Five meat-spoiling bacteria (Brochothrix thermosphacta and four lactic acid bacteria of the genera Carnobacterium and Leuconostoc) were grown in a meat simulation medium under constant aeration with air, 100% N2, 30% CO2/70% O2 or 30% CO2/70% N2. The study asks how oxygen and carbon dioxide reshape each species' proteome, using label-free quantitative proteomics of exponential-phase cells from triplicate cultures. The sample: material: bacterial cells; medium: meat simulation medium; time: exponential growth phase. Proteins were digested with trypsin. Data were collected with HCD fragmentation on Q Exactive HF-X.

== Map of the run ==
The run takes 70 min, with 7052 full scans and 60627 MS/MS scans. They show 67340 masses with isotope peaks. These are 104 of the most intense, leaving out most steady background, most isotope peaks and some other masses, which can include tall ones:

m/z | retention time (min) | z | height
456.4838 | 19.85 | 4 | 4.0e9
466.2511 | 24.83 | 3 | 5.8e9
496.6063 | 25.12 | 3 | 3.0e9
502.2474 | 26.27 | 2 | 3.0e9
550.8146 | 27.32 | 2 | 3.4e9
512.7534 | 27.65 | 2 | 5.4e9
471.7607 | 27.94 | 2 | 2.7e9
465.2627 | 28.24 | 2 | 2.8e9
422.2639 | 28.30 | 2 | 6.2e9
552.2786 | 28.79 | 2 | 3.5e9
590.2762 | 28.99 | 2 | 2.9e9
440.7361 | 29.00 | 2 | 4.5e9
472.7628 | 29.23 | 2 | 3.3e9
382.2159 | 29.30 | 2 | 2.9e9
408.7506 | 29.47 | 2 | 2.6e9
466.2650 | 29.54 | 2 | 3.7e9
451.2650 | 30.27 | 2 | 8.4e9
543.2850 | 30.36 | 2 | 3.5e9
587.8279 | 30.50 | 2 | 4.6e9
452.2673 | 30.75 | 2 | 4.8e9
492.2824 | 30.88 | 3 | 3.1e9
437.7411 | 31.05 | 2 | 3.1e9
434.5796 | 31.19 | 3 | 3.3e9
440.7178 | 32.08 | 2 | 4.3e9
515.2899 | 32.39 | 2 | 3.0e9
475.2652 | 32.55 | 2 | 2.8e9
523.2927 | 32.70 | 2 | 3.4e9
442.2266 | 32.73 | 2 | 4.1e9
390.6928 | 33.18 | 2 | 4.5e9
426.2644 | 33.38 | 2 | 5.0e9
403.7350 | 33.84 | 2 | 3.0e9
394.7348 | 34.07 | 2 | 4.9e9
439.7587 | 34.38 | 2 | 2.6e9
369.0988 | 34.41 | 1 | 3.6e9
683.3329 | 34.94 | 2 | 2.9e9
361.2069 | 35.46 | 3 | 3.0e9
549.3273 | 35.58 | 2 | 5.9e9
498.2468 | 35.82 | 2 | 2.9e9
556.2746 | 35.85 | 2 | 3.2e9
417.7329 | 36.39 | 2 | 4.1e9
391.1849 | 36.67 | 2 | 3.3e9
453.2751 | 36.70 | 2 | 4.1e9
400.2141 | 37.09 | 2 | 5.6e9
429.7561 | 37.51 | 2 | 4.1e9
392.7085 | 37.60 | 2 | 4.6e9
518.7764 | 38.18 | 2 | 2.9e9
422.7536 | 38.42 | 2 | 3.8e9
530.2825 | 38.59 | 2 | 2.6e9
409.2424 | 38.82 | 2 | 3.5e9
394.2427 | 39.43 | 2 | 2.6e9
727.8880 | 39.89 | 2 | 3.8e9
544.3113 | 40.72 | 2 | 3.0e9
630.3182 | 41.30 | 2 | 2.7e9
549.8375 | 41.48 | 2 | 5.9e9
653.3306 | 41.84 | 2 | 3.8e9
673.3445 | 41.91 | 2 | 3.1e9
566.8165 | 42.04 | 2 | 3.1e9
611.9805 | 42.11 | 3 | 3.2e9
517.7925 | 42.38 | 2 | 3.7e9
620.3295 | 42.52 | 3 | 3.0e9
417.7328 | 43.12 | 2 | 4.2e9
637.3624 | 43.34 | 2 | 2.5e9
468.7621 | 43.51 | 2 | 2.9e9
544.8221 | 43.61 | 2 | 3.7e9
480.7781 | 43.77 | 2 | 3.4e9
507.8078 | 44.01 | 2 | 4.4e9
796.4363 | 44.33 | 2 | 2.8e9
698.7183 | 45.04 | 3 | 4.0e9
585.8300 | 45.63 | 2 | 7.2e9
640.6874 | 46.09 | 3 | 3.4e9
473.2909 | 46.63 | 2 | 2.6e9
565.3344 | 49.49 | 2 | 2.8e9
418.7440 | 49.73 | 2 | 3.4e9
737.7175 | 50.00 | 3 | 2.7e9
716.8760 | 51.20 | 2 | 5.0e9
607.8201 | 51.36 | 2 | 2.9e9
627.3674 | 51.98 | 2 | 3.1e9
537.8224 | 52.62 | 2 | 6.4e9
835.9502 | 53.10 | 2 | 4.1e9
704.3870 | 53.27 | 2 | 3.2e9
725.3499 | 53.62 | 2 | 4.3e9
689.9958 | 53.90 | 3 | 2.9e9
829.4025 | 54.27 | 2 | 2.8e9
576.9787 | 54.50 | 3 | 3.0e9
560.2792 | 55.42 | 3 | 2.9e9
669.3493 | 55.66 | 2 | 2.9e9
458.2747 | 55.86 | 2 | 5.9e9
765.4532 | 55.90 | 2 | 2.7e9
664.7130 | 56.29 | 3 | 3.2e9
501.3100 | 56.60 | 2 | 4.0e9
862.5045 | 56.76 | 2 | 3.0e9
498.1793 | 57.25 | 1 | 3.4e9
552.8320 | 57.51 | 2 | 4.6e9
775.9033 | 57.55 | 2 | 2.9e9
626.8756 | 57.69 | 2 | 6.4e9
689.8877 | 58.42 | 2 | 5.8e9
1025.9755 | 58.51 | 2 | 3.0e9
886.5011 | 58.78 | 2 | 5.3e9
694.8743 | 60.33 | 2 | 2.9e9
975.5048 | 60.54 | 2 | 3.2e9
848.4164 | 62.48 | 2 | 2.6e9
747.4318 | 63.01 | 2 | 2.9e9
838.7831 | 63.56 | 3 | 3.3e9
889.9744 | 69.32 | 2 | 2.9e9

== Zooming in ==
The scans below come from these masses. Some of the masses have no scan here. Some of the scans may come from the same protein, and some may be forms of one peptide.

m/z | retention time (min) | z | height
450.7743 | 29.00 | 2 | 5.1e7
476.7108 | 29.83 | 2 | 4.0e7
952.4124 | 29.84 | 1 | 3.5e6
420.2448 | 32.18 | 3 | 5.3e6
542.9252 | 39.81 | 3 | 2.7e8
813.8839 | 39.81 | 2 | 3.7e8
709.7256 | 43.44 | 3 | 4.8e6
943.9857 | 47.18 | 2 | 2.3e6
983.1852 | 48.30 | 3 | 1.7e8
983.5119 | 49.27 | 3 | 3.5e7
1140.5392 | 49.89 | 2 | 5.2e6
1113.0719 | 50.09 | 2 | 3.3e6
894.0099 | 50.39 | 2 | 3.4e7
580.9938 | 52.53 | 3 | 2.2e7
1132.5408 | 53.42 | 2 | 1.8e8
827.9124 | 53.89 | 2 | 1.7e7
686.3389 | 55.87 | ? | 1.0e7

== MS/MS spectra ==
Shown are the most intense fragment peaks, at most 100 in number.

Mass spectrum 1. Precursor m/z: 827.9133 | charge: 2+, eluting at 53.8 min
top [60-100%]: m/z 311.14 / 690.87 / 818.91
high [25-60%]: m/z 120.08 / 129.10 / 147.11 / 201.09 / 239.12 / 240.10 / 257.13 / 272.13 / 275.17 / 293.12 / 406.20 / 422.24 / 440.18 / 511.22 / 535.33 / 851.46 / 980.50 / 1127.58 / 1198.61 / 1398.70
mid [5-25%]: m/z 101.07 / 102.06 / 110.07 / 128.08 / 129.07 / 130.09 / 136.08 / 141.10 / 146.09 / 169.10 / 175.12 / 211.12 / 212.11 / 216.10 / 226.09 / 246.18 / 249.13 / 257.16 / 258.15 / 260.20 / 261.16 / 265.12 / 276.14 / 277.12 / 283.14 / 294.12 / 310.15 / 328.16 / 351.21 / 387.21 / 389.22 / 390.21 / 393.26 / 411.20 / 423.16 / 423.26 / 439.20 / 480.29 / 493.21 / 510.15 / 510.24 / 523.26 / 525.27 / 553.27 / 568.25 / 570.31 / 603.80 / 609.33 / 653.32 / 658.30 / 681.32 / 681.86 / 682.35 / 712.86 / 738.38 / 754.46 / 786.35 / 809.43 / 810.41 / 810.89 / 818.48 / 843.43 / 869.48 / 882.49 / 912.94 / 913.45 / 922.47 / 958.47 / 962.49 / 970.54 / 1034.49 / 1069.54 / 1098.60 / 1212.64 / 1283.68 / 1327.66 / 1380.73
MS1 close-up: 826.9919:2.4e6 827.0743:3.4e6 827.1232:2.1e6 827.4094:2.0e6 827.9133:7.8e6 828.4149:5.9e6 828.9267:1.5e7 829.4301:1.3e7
Labelled peaks: y1 = 147.11 | y2 = 246.18 | y3 = 393.26 | y4 = 480.29 | y5 = 609.33 | y6 = 738.38 | y7 = 851.46 | y8 = 980.50 | y9 = 1127.58 | y10 = 1198.61 | y11 = 1327.66 | y12 = 1398.70 | b2 = 257.13 | b3 = 328.16 | y1-H2O = 129.10 | y1-NH3 = 130.09 | y8-H2O = 962.49 | b2-H2O = 239.12 | b2-NH3 = 240.10 | b3-H2O = 310.15 | b3-NH3 = 311.14 | b4-H2O = 439.20 | b4-NH3 = 440.18 | b5-H2O = 510.24 | b5-NH3 = 511.22 | b6-NH3 = 658.30 | b7-H2O = 786.35 | a1 = 101.07 | parent-H2O^2 = 818.91 | internal AE = 201.09 | internal FE-CO = 249.13 | internal AEA = 272.13 | internal FE = 277.12 | internal FEL = 390.21 | imm(E) = 102.06 | imm(F) = 120.08
Candidate: QQAEAFELEESFVK
Probability correct: 99%
Protein: DUF1304 domain-containing protein (KII88_05300, A0AB35FZ35)

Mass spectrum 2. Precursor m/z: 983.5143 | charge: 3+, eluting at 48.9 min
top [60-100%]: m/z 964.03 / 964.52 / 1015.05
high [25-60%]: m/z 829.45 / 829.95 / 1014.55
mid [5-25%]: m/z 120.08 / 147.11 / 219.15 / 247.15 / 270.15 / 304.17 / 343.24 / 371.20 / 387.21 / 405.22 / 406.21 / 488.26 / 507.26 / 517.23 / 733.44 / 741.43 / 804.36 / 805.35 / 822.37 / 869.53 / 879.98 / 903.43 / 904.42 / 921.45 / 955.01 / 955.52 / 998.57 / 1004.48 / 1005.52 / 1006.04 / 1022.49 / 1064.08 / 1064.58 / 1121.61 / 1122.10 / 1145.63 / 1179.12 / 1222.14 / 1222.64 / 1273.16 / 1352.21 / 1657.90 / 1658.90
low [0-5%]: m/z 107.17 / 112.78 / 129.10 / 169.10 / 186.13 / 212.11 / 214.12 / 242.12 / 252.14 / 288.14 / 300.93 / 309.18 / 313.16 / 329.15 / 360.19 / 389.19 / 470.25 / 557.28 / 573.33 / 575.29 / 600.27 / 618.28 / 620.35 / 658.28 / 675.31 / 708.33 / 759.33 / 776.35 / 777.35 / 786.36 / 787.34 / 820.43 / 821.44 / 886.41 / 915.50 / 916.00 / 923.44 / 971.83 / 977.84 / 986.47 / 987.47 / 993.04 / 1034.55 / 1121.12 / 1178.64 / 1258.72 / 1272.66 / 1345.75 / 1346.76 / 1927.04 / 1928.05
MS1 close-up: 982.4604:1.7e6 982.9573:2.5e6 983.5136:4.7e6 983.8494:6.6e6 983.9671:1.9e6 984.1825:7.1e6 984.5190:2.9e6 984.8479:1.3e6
Labelled peaks: y1 = 147.11 | y3 = 343.24 | y5 = 573.33 | y7 = 741.43 | y8 = 869.53 | y9 = 998.57 | y10 = 1145.63 | y11 = 1258.72 | y12 = 1345.75 | y15 = 1657.90 | y15^2 = 829.45 | y16^2 = 879.98 | y17^2 = 915.50 | y18 = 1927.04 | y18^2 = 964.03 | y19^2 = 1014.55 | y20^2 = 1064.08 | y23^2 = 1222.14 | y24^2 = 1272.66 | b2 = 247.15 | b3 = 304.17 | b4 = 405.22 | b7 = 708.33 | b8 = 822.37 | b9 = 921.45 | b10 = 1022.49 | y1-H2O = 129.10 | y18-H2O^2 = 955.01 | y18-NH3^2 = 955.52 | y19-NH3^2 = 1006.04 | b4-H2O = 387.21 | b5-H2O = 488.26 | b6-H2O = 575.29 | b8-H2O = 804.36 | b8-NH3 = 805.35 | b9-H2O = 903.43 | b9-NH3 = 904.42 | b10-H2O = 1004.48 | a2 = 219.15 | parent-NH3^3 = 977.84 | internal PA = 169.10 | internal NV-CO = 186.13 | internal PN = 212.11 | internal NV = 214.12 | internal TPA-H2O = 252.14 | internal TPA = 270.15 | internal TPN = 313.16 | internal N[+0.9840]NV = 329.15 | internal TPAT = 371.20 | imm(F) = 120.08 | y15^2 iso1 = 829.95 | y17^2 iso1 = 916.00 | y18^2 iso1 = 964.52 | y19^2 iso1 = 1015.05 | y20^2 iso1 = 1064.58 | y23^2 iso1 = 1222.64 | y24^2 iso1 = 1273.16 | y12 iso1 = 1346.76 | y15 iso1 = 1658.90 | y18 iso1 = 1928.05
Candidate: VFGTTSN[+0.9840]NVTPATPNTSIFEKPATEPVK
Probability correct: 75%
Lower-ranked matches: VFGTTSNN[+0.9840]VTPATPNTSIFEKPATEPVK (prob. 20%)
Same sequence; the site is what is uncertain.
Protein: Cell division protein FtsZ (ftsZ, A0AB35FYJ2)

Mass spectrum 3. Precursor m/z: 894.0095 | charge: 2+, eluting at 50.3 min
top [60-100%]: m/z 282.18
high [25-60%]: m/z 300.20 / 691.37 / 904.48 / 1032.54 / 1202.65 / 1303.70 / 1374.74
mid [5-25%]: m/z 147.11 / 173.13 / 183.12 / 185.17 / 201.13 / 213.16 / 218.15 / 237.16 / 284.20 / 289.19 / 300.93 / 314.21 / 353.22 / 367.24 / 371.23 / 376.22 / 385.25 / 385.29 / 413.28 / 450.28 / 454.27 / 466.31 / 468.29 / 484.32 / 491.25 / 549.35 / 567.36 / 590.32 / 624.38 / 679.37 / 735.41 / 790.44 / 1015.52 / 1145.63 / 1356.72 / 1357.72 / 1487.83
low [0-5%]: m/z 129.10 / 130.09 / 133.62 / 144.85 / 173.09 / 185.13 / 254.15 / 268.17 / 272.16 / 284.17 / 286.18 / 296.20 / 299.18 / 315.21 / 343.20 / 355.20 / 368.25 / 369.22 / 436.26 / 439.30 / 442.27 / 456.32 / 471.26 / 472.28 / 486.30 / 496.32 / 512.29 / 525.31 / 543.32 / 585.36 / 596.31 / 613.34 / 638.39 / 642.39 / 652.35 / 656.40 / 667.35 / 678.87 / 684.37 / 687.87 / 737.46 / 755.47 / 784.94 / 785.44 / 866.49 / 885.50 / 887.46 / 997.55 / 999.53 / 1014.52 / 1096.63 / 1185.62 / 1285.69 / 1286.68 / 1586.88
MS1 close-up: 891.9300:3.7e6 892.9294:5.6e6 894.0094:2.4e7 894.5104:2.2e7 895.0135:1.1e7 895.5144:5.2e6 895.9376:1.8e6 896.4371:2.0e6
Labelled peaks: y1 = 147.11 | y2 = 218.15 | y3 = 289.19 | y4 = 376.22 | y5 = 491.25 | y6 = 590.32 | y7 = 691.37 | y8 = 790.44 | y9 = 904.48 | y10 = 1032.54 | y11 = 1145.63 | y12 = 1202.65 | y13 = 1303.70 | y13^2 = 652.35 | y14 = 1374.74 | y14^2 = 687.87 | y15 = 1487.83 | y16 = 1586.88 | b2 = 201.13 | b3 = 300.20 | b4 = 413.28 | b5 = 484.32 | b6 = 585.36 | b7 = 642.39 | b8 = 755.47 | y1-H2O = 129.10 | y1-NH3 = 130.09 | y3-NH3 = 272.16 | y9-NH3 = 887.46 | y10-NH3 = 1015.52 | y12-NH3 = 1185.62 | y13-H2O = 1285.69 | y13-NH3 = 1286.68 | y14-H2O = 1356.72 | y14-NH3 = 1357.72 | y14-H2O^2 = 678.87 | y15-H2O^2 = 735.41 | y16-H2O^2 = 784.94 | b2-H2O = 183.12 | b3-H2O = 282.18 | b5-H2O = 466.31 | b6-H2O = 567.36 | b7-H2O = 624.38 | b8-H2O = 737.46 | a2 = 173.13 | a4 = 385.29 | a5 = 456.32 | parent-NH3^2 = 885.50 | internal AT = 173.09 | internal IA = 185.13 | internal VI-CO = 185.17 | internal VI = 213.16 | internal IAT-H2O = 268.17 | internal VIA = 284.20 | internal IAT = 286.18 | internal TVI-H2O = 296.20 | internal GLQ = 299.18 | internal TVI = 314.21 | internal IATG = 343.20 | internal TVIA = 385.25 | y14-H2O^2 iso1 = 679.37 | y16-H2O^2 iso1 = 785.44
Candidate: VTVIATGLQNVTVDSAAK
Probability correct: 99%
Protein: Cell division protein FtsZ (ftsZ, A0AB35FYJ2)

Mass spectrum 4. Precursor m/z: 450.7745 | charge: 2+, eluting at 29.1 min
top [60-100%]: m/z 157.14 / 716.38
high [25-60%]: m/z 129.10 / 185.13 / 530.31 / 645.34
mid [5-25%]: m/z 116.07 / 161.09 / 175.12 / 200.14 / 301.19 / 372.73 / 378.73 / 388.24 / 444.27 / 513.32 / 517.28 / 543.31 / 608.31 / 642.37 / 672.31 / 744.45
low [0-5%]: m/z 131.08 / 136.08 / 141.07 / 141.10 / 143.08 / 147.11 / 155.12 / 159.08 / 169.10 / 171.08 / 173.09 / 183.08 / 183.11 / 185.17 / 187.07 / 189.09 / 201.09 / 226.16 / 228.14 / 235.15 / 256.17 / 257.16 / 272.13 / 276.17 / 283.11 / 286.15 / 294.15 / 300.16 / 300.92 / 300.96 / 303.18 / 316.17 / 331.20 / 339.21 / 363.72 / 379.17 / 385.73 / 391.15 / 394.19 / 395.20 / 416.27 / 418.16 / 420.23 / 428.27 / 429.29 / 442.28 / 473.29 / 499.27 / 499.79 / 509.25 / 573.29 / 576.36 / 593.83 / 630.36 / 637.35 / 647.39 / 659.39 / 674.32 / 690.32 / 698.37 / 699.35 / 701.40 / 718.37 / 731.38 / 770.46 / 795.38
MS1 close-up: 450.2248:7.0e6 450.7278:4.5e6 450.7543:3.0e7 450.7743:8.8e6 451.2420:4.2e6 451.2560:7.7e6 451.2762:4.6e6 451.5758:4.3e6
Labelled peaks: nothing assigned
Candidate: unassigned

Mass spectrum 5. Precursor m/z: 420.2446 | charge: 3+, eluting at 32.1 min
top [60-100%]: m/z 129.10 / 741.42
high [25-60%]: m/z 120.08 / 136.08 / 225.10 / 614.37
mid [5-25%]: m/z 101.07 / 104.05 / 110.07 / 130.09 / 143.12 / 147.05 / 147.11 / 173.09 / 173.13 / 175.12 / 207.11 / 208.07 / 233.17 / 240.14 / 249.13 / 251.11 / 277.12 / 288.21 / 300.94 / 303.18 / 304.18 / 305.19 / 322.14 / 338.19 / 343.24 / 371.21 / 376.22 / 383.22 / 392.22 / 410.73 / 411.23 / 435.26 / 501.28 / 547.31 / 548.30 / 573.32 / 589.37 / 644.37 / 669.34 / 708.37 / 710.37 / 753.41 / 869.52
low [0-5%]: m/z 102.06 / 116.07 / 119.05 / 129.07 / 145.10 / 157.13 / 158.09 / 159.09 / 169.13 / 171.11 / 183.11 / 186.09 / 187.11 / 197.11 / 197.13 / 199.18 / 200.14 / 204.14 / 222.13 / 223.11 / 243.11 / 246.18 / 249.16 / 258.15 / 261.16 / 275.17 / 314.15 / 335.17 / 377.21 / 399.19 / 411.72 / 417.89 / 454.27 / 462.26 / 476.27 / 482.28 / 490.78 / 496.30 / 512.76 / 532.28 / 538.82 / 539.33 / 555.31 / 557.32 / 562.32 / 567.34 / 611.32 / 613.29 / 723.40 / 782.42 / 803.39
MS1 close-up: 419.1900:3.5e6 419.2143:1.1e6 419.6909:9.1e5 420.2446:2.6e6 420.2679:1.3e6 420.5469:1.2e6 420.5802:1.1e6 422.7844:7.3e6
Labelled peaks: y1 = 147.11 | y2 = 246.18 | y3 = 343.24 | y5 = 573.32 | y6 = 644.37 | y7 = 741.42 | y7^2 = 371.21 | y8 = 869.52 | y8^2 = 435.26 | b2 = 261.16 | y1-H2O = 129.10 | y1-NH3 = 130.09 | y4-H2O = 454.27 | y5-H2O = 555.31 | y7-H2O = 723.40 | y9-H2O^2 = 490.78 | b4-NH3 = 501.28 | b10-NH3^2 = 548.30 | a2 = 233.17 | internal PATE = 399.19 | imm(E) = 102.06 | imm(F) = 120.08
Candidate: IFEKPATEPVK
Probability correct: 99%
Protein: Cell division protein FtsZ (ftsZ, A0AB35FYJ2)

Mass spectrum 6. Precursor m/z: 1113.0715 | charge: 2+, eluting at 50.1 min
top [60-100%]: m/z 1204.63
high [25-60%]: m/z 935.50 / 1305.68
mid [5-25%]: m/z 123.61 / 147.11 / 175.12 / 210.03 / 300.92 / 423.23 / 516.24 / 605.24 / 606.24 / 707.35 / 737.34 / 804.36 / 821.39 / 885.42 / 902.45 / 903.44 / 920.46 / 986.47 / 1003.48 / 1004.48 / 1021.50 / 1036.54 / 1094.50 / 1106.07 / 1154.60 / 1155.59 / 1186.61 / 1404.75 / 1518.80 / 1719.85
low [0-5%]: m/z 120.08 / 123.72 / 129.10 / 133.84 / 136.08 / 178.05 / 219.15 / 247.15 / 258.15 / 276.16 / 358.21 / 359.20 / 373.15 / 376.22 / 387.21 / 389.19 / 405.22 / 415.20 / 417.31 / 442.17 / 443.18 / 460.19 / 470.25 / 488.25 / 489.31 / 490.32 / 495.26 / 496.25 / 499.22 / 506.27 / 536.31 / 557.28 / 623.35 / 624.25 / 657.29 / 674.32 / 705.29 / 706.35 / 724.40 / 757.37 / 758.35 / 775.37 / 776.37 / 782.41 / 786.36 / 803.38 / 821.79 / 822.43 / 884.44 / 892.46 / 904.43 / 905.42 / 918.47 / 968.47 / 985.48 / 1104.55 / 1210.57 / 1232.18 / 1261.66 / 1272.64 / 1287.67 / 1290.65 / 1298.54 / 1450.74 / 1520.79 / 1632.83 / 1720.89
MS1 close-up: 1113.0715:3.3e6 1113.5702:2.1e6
Labelled peaks: y1 = 147.11 | y2 = 276.16 | y3 = 423.23 | y4 = 536.31 | y5 = 623.35 | y6 = 724.40 | y8 = 935.50 | y9 = 1036.54 | y11 = 1204.63 | y12 = 1305.68 | y13 = 1404.75 | y14 = 1518.80 | y15 = 1632.83 | b2 = 247.15 | b4 = 405.22 | b5 = 506.27 | b7 = 707.35 | b8 = 821.39 | b9 = 920.46 | b10 = 1021.50 | b13 = 1290.65 | y1-H2O = 129.10 | y2-H2O = 258.15 | y8-NH3 = 918.47 | y11-H2O = 1186.61 | y12-H2O = 1287.67 | b4-H2O = 387.21 | b5-H2O = 488.25 | b8-H2O = 803.38 | b8-NH3 = 804.36 | b9-H2O = 902.45 | b10-NH3 = 1004.48 | b13-H2O = 1272.64 | a2 = 219.15 | a9 = 892.46 | parent-NH3^2 = 1104.55 | internal SNNV = 415.20 | imm(F) = 120.08
Candidate: VFGTTSNNVTPATPNTSIFEK
Probability correct: 99%
Protein: Cell division protein FtsZ (ftsZ, A0AB35FYJ2)

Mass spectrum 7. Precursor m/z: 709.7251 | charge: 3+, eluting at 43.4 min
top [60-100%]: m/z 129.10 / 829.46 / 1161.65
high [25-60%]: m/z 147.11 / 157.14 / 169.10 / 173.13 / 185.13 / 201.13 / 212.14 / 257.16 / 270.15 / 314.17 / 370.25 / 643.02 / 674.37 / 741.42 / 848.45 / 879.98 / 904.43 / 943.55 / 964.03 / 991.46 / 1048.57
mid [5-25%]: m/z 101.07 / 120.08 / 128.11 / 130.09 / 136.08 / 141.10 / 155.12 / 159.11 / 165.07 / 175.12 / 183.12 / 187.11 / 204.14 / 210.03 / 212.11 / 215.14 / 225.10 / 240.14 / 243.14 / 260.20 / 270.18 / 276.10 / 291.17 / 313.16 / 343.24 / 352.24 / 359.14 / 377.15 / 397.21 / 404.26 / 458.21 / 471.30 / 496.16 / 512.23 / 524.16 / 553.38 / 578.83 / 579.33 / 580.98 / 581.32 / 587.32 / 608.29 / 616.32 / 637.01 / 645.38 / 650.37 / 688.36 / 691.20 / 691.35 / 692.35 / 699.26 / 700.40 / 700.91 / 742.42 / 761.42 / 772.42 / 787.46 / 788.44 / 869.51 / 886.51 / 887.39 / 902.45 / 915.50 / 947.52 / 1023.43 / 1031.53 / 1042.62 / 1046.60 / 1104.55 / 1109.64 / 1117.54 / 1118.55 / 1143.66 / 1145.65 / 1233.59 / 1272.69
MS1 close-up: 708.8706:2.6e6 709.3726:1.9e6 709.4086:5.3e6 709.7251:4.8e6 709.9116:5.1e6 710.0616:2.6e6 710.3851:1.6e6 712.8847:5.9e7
Compared with scan 5, the neutral mass is about 868.44 Da heavier. Shared peaks include that scan's y1, y3, y7 and y8.
Labelled peaks: y1 = 147.11 | y3 = 343.24 | y7 = 741.42 | y8 = 869.51 | y15^2 = 829.46 | y16^2 = 879.98 | y17^2 = 915.50 | y18^2 = 964.03 | y18^3 = 643.02 | b2 = 201.13 | y1-H2O = 129.10 | y1-NH3 = 130.09 | y6-NH3^2 = 314.17 | b2-H2O = 183.12 | a2 = 173.13 | a3 = 270.18 | internal TPA = 270.15 | internal TPN = 313.16 | imm(F) = 120.08
Candidate: VTPATPNTSIFEKPATEPVK
Probability correct: 90%
Protein: Cell division protein FtsZ (ftsZ, A0AB35FYJ2)

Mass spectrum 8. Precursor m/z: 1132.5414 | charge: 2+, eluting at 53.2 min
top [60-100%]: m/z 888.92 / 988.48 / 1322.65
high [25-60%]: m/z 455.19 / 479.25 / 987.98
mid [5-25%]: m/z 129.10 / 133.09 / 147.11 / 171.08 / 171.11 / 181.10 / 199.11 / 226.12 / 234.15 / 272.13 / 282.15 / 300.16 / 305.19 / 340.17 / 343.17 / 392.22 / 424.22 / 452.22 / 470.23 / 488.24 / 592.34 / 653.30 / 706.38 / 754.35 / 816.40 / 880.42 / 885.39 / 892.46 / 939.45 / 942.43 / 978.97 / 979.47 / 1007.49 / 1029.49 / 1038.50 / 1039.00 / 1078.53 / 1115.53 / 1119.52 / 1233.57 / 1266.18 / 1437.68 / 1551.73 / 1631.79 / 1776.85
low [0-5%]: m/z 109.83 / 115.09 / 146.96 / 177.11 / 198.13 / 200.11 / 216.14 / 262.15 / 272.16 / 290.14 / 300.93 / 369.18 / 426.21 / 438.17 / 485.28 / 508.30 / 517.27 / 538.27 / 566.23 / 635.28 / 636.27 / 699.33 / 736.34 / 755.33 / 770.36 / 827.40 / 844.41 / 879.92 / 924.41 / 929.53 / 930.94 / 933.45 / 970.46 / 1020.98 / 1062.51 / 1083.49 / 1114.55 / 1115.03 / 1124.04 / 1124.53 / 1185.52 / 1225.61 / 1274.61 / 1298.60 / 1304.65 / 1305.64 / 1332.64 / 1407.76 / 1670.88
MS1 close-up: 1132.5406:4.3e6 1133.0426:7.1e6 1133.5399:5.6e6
Labelled peaks: y1 = 147.11 | y2 = 234.15 | y3 = 305.19 | y4 = 392.22 | y5 = 479.25 | y6 = 592.34 | y7 = 706.38 | y8 = 892.46 | y9 = 1007.49 | y10 = 1078.53 | y11 = 1225.61 | y12 = 1322.65 | y13 = 1437.68 | y14 = 1551.73 | y16 = 1776.85 | y16^2 = 888.92 | y17^2 = 939.45 | y18^2 = 987.98 | y19^2 = 1038.50 | b3 = 290.14 | b5 = 488.24 | b8 = 827.40 | b9 = 942.43 | y1-H2O = 129.10 | y2-H2O = 216.14 | y12-H2O = 1304.65 | y12-NH3 = 1305.64 | y16-H2O^2 = 879.92 | y16-NH3^2 = 880.42 | y18-H2O^2 = 978.97 | y18-NH3^2 = 979.47 | y19-H2O^2 = 1029.49 | b2-H2O = 171.08 | b3-H2O = 272.13 | b4-H2O = 369.18 | b5-H2O = 470.23 | b9-H2O = 924.41 | internal TP-CO = 171.11 | internal TP-H2O = 181.10 | internal PQ-CO = 198.13 | internal TP = 199.11 | internal PQ = 226.12 | internal TTP-H2O = 282.15 | internal TTP = 300.16 | internal PQN = 340.17 | internal PTPQ = 424.22 | internal PQND = 455.19 | internal PTPQN = 538.27 | internal PTPQND = 653.30 | y18^2 iso1 = 988.48 | y19^2 iso1 = 1039.00
Candidate: STTPTPQNDPFADWNISSASK
Probability correct: 99%
Protein: Cell division protein FtsZ (ftsZ, A0AB35FYJ2)

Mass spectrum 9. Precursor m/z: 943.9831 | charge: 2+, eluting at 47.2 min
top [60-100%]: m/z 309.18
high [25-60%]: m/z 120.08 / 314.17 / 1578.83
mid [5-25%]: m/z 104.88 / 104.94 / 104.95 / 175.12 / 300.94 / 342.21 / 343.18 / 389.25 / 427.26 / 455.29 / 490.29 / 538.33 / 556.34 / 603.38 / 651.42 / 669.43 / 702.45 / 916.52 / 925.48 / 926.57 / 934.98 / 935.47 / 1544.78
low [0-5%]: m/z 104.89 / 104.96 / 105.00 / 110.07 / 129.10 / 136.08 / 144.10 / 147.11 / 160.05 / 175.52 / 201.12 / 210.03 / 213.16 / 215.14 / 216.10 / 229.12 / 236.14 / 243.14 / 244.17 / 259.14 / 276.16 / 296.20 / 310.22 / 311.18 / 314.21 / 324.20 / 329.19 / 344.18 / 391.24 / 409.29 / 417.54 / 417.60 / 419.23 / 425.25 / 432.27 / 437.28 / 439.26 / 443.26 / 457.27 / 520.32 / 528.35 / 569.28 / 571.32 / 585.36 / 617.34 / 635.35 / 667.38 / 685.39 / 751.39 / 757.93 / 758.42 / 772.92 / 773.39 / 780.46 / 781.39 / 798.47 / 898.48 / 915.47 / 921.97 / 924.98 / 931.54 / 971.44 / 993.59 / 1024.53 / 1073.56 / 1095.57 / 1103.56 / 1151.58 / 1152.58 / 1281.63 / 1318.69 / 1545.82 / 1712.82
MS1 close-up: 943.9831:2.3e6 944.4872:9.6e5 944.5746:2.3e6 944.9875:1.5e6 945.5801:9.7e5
Labelled peaks: nothing assigned
Candidate: unknown

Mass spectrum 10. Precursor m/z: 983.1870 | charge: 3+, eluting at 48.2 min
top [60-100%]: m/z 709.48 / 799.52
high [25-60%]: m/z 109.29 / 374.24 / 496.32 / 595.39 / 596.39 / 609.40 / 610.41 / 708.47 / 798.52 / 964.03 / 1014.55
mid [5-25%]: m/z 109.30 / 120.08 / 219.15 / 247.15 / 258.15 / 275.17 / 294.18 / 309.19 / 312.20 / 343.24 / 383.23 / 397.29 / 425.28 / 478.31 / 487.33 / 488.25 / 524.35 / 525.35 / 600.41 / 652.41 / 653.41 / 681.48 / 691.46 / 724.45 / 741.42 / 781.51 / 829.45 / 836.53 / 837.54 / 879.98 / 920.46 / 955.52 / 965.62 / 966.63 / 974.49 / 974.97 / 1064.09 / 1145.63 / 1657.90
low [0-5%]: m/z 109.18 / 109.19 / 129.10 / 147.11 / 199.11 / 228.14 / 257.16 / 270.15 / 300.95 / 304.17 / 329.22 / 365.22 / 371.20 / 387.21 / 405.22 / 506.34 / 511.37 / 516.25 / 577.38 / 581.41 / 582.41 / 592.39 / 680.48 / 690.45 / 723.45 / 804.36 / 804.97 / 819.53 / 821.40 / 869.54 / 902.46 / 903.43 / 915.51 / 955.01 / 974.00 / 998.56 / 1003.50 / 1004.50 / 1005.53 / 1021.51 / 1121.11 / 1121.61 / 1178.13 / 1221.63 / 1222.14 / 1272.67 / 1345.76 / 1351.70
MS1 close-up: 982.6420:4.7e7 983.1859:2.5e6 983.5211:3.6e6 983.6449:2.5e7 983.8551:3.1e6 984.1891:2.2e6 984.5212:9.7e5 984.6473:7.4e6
Relative to scan 6, this peptide measures about 722.41 Da heavier. Recurring here: scan 6's b2, b4, b8, b9, b10 and y1. Shifted by that mass: scan 6's y2 to 998.56 (y9 here), y3 to 1145.63 (y10 here), y5 to 1345.76 (y12 here), y8 to 1657.90 (y15 here).
Labelled peaks: y1 = 147.11 | y3 = 343.24 | y7 = 741.42 | y9 = 998.56 | y10 = 1145.63 | y12 = 1345.76 | y15 = 1657.90 | y15^2 = 829.45 | y16^2 = 879.98 | y17^2 = 915.51 | y18^2 = 964.03 | y19^2 = 1014.55 | y20^2 = 1064.09 | y21^2 = 1121.11 | y22^2 = 1178.13 | y23^2 = 1221.63 | b2 = 247.15 | b3 = 304.17 | b4 = 405.22 | b8 = 821.40 | b9 = 920.46 | b10 = 1021.51 | b26^2 = 1351.70 | y1-H2O = 129.10 | y18-H2O^2 = 955.01 | y18-NH3^2 = 955.52 | y19-H2O^2 = 1005.53 | b4-H2O = 387.21 | b5-H2O = 488.25 | b8-NH3 = 804.36 | b9-H2O = 902.46 | b9-NH3 = 903.43 | b10-H2O = 1003.50 | a2 = 219.15 | internal TPA = 270.15 | internal TPAT = 371.20 | imm(F) = 120.08 | b10-H2O iso1 = 1004.50 | y21^2 iso1 = 1121.61 | y23^2 iso1 = 1222.14
Candidate: VFGTTSNNVTPATPNTSIFEKPATEPVK
Probability correct: 99%
Protein: Cell division protein FtsZ (ftsZ, A0AB35FYJ2)

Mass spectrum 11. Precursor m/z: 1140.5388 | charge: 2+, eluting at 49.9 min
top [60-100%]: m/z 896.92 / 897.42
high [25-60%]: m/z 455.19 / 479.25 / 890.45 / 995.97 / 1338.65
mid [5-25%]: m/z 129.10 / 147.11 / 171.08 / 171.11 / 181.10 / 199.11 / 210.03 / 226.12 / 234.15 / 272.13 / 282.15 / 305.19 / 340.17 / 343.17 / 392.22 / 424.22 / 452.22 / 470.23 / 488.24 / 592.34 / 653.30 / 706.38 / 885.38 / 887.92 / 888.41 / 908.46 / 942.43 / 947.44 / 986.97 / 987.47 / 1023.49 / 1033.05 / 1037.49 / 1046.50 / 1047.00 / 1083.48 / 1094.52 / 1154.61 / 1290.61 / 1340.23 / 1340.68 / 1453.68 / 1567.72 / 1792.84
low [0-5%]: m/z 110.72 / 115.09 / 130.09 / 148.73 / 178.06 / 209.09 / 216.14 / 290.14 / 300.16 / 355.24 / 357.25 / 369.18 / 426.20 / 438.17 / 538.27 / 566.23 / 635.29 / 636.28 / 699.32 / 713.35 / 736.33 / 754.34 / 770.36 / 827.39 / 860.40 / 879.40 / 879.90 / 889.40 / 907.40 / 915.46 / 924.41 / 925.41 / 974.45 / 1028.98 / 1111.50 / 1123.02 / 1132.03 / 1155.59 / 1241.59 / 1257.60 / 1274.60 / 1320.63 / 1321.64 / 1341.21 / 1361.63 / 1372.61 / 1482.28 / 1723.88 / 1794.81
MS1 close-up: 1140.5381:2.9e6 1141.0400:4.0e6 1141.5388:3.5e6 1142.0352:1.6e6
Against scan 8, the neutral mass is about 15.99 Da heavier. Recurring here: that scan's b9, y1, y2, y3, y4, y5, y6 and y7. Moved by the same mass: that scan's y8 to 908.46, y9 to 1023.49, y10 to 1094.52, y11 to 1241.59, y12 to 1338.65.
Labelled peaks: y1 = 147.11 | y2 = 234.15 | y3 = 305.19 | y4 = 392.22 | y5 = 479.25 | y6 = 592.34 | y7 = 706.38 | y8 = 908.46 | y9 = 1023.49 | y10 = 1094.52 | y11 = 1241.59 | y12 = 1338.65 | y13 = 1453.68 | y14 = 1567.72 | y16 = 1792.84 | y16^2 = 896.92 | y17^2 = 947.44 | y18^2 = 995.97 | y19^2 = 1046.50 | b3 = 290.14 | b5 = 488.24 | b9 = 942.43 | b13 = 1372.61 | y1-H2O = 129.10 | y1-NH3 = 130.09 | y2-H2O = 216.14 | y8-H2O = 890.45 | y12-H2O = 1320.63 | y16-H2O^2 = 887.92 | y16-NH3^2 = 888.41 | y18-H2O^2 = 986.97 | y18-NH3^2 = 987.47 | y19-H2O^2 = 1037.49 | b2-H2O = 171.08 | b3-H2O = 272.13 | b4-H2O = 369.18 | b5-H2O = 470.23 | b9-H2O = 924.41 | parent-NH3^2 = 1132.03 | internal TP-CO = 171.11 | internal TP-H2O = 181.10 | internal TP = 199.11 | internal PQ = 226.12 | internal TTP-H2O = 282.15 | internal TTP = 300.16 | internal PQN = 340.17 | internal PTPQ = 424.22 | internal PQND = 455.19 | internal PTPQN = 538.27 | internal PTPQND = 653.30 | internal PQNDPF = 699.32 | y16^2 iso1 = 897.42 | y19^2 iso1 = 1047.00 | y12-H2O iso1 = 1321.64
Candidate: STTPTPQNDPFADW[+15.9949]NISSASK
Probability correct: 90%
Protein: Cell division protein FtsZ (ftsZ, A0AB35FYJ2)

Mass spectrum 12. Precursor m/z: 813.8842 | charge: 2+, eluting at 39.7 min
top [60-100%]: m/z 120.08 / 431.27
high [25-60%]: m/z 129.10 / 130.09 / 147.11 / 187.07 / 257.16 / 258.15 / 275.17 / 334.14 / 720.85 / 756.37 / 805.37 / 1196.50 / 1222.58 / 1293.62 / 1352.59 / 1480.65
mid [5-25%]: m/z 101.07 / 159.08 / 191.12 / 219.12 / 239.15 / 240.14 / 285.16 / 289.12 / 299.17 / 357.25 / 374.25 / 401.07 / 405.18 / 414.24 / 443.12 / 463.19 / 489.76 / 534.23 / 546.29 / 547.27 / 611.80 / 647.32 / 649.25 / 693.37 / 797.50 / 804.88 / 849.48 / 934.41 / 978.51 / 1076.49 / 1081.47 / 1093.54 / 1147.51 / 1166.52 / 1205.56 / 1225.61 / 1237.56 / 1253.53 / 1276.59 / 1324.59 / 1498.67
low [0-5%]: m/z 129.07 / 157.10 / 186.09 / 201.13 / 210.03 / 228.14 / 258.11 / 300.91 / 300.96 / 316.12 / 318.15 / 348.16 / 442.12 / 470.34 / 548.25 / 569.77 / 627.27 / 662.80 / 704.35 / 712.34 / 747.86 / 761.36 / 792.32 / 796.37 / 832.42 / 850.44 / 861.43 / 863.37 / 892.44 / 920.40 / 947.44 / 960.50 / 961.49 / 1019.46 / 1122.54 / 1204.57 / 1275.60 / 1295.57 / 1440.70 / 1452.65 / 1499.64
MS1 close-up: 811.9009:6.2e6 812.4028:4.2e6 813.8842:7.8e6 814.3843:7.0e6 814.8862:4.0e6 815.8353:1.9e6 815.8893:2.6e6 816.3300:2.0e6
Labelled peaks: y1 = 147.11 | y2 = 275.17 | y3 = 374.25 | y4 = 431.27 | y5 = 546.29 | y6 = 693.37 | y8 = 978.51 | y8^2 = 489.76 | y9 = 1093.54 | y9^2 = 547.27 | y10 = 1222.58 | y10^2 = 611.80 | y11 = 1293.62 | y11^2 = 647.32 | y12 = 1440.70 | y12^2 = 720.85 | y13^2 = 756.37 | b2 = 187.07 | b3 = 334.14 | b4 = 405.18 | b5 = 534.23 | b6 = 649.25 | b8 = 934.41 | b9 = 1081.47 | b10 = 1196.50 | b11 = 1253.53 | b11^2 = 627.27 | b12 = 1352.59 | b13 = 1480.65 | y1-H2O = 129.10 | y1-NH3 = 130.09 | y2-H2O = 257.16 | y2-NH3 = 258.15 | y4-NH3 = 414.24 | y8-H2O = 960.50 | y8-NH3 = 961.49 | y10-H2O = 1204.57 | y10-NH3 = 1205.56 | y11-H2O = 1275.60 | y11-NH3 = 1276.59 | y12-NH3^2 = 712.34 | y13-NH3^2 = 747.86 | a2 = 159.08 | a12 = 1324.59 | parent-H2O^2 = 804.88 | parent-NH3^2 = 805.37 | internal GV = 157.10 | internal AF-CO = 191.12 | internal AF = 219.12 | internal VQ = 228.14 | internal GVQ = 285.16 | internal FAE = 348.16 | internal FAED = 463.19 | internal DERF = 548.25 | imm(Q) = 101.07 | imm(F) = 120.08
Candidate: DAFAEDERFDGVQK
Probability correct: 99%
Protein: Cell division protein FtsZ (ftsZ, A0AB35FYJ2)

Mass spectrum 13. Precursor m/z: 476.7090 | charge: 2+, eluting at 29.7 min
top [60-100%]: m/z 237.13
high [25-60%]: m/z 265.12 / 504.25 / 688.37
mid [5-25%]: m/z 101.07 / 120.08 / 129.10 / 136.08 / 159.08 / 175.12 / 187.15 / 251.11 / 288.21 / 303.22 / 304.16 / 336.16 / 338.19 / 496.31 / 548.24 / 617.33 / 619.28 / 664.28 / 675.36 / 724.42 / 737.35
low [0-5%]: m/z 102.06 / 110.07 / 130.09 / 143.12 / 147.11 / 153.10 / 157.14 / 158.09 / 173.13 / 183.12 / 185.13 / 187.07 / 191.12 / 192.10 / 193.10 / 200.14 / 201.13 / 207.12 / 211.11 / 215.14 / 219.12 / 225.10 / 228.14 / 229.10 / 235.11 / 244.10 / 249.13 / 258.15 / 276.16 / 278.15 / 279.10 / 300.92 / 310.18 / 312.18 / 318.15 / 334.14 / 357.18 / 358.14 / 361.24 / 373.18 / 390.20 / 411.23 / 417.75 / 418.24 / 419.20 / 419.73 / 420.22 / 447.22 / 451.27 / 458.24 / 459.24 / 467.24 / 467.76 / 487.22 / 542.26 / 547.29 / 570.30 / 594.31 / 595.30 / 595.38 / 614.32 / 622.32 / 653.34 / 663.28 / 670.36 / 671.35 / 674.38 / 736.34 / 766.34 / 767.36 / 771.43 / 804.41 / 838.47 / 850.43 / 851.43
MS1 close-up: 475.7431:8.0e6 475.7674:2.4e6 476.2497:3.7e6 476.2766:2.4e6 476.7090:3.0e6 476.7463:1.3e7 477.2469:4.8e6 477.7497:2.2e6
Compared with scan 12, this peptide measures about 674.35 Da lighter. Shared peaks include scan 12's b2 and b3. Moved by the same mass: scan 12's y8 to 304.16 (y2 here), y9 to 419.20 (y3 here), y10 to 548.24 (y4 here), y11 to 619.28 (y5 here), y12 to 766.34 (y6 here).
Labelled peaks: y1 = 175.12 | y2 = 304.16 | y3 = 419.20 | y4 = 548.24 | y5 = 619.28 | y6 = 766.34 | b2 = 187.07 | b3 = 334.14 | y1-NH3 = 158.09 | a2 = 159.08 | imm(E) = 102.06 | imm(F) = 120.08
Candidate: DAFAEDER
Probability correct: 90%
Protein: Cell division protein FtsZ (ftsZ, A0AB35FYJ2)
Looks chimeric with: LNEVAIHR, charge 2, m/z 476.28; its peaks: b2 = 228.14 | y2 = 312.18 | b3 = 357.18 | y4 = 496.31 | y5 = 595.38 | y6 = 724.42

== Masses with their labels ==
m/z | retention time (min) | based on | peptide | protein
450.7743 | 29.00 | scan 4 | unlabelled | -
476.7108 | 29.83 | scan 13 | DAFAEDER | ftsZ
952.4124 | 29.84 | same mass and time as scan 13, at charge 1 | DAFAEDER | ftsZ
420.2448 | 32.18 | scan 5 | IFEKPATEPVK | ftsZ
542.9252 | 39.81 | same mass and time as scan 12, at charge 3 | DAFAEDERFDGVQK | ftsZ
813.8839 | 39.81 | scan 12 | DAFAEDERFDGVQK | ftsZ
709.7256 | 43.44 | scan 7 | VTPATPNTSIFEKPATEPVK | ftsZ
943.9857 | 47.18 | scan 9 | unlabelled | -
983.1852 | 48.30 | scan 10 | VFGTTSNNVTPATPNTSIFEKPATEPVK | ftsZ
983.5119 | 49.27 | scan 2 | VFGTTSN[+0.9840]NVTPATPNTSIFEKPATEPVK (site uncertain) | ftsZ
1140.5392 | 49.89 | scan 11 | STTPTPQNDPFADW[+15.9949]NISSASK | ftsZ
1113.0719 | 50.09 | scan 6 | VFGTTSNNVTPATPNTSIFEK | ftsZ
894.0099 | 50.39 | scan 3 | VTVIATGLQNVTVDSAAK | ftsZ
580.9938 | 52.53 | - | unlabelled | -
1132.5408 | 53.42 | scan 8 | STTPTPQNDPFADWNISSASK | ftsZ
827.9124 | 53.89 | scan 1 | QQAEAFELEESFVK | DUF1304 domain-containing protein (A0AB35FZ35)
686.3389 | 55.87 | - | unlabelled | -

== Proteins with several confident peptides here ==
- Scans 2, 3, 5, 6, 7, 8, 10, 11, 12 and 13: 8 peptides of Cell division protein FtsZ (ftsZ, A0AB35FYJ2). These scans cover residues 309-326 and 338-400 of its 434 residues.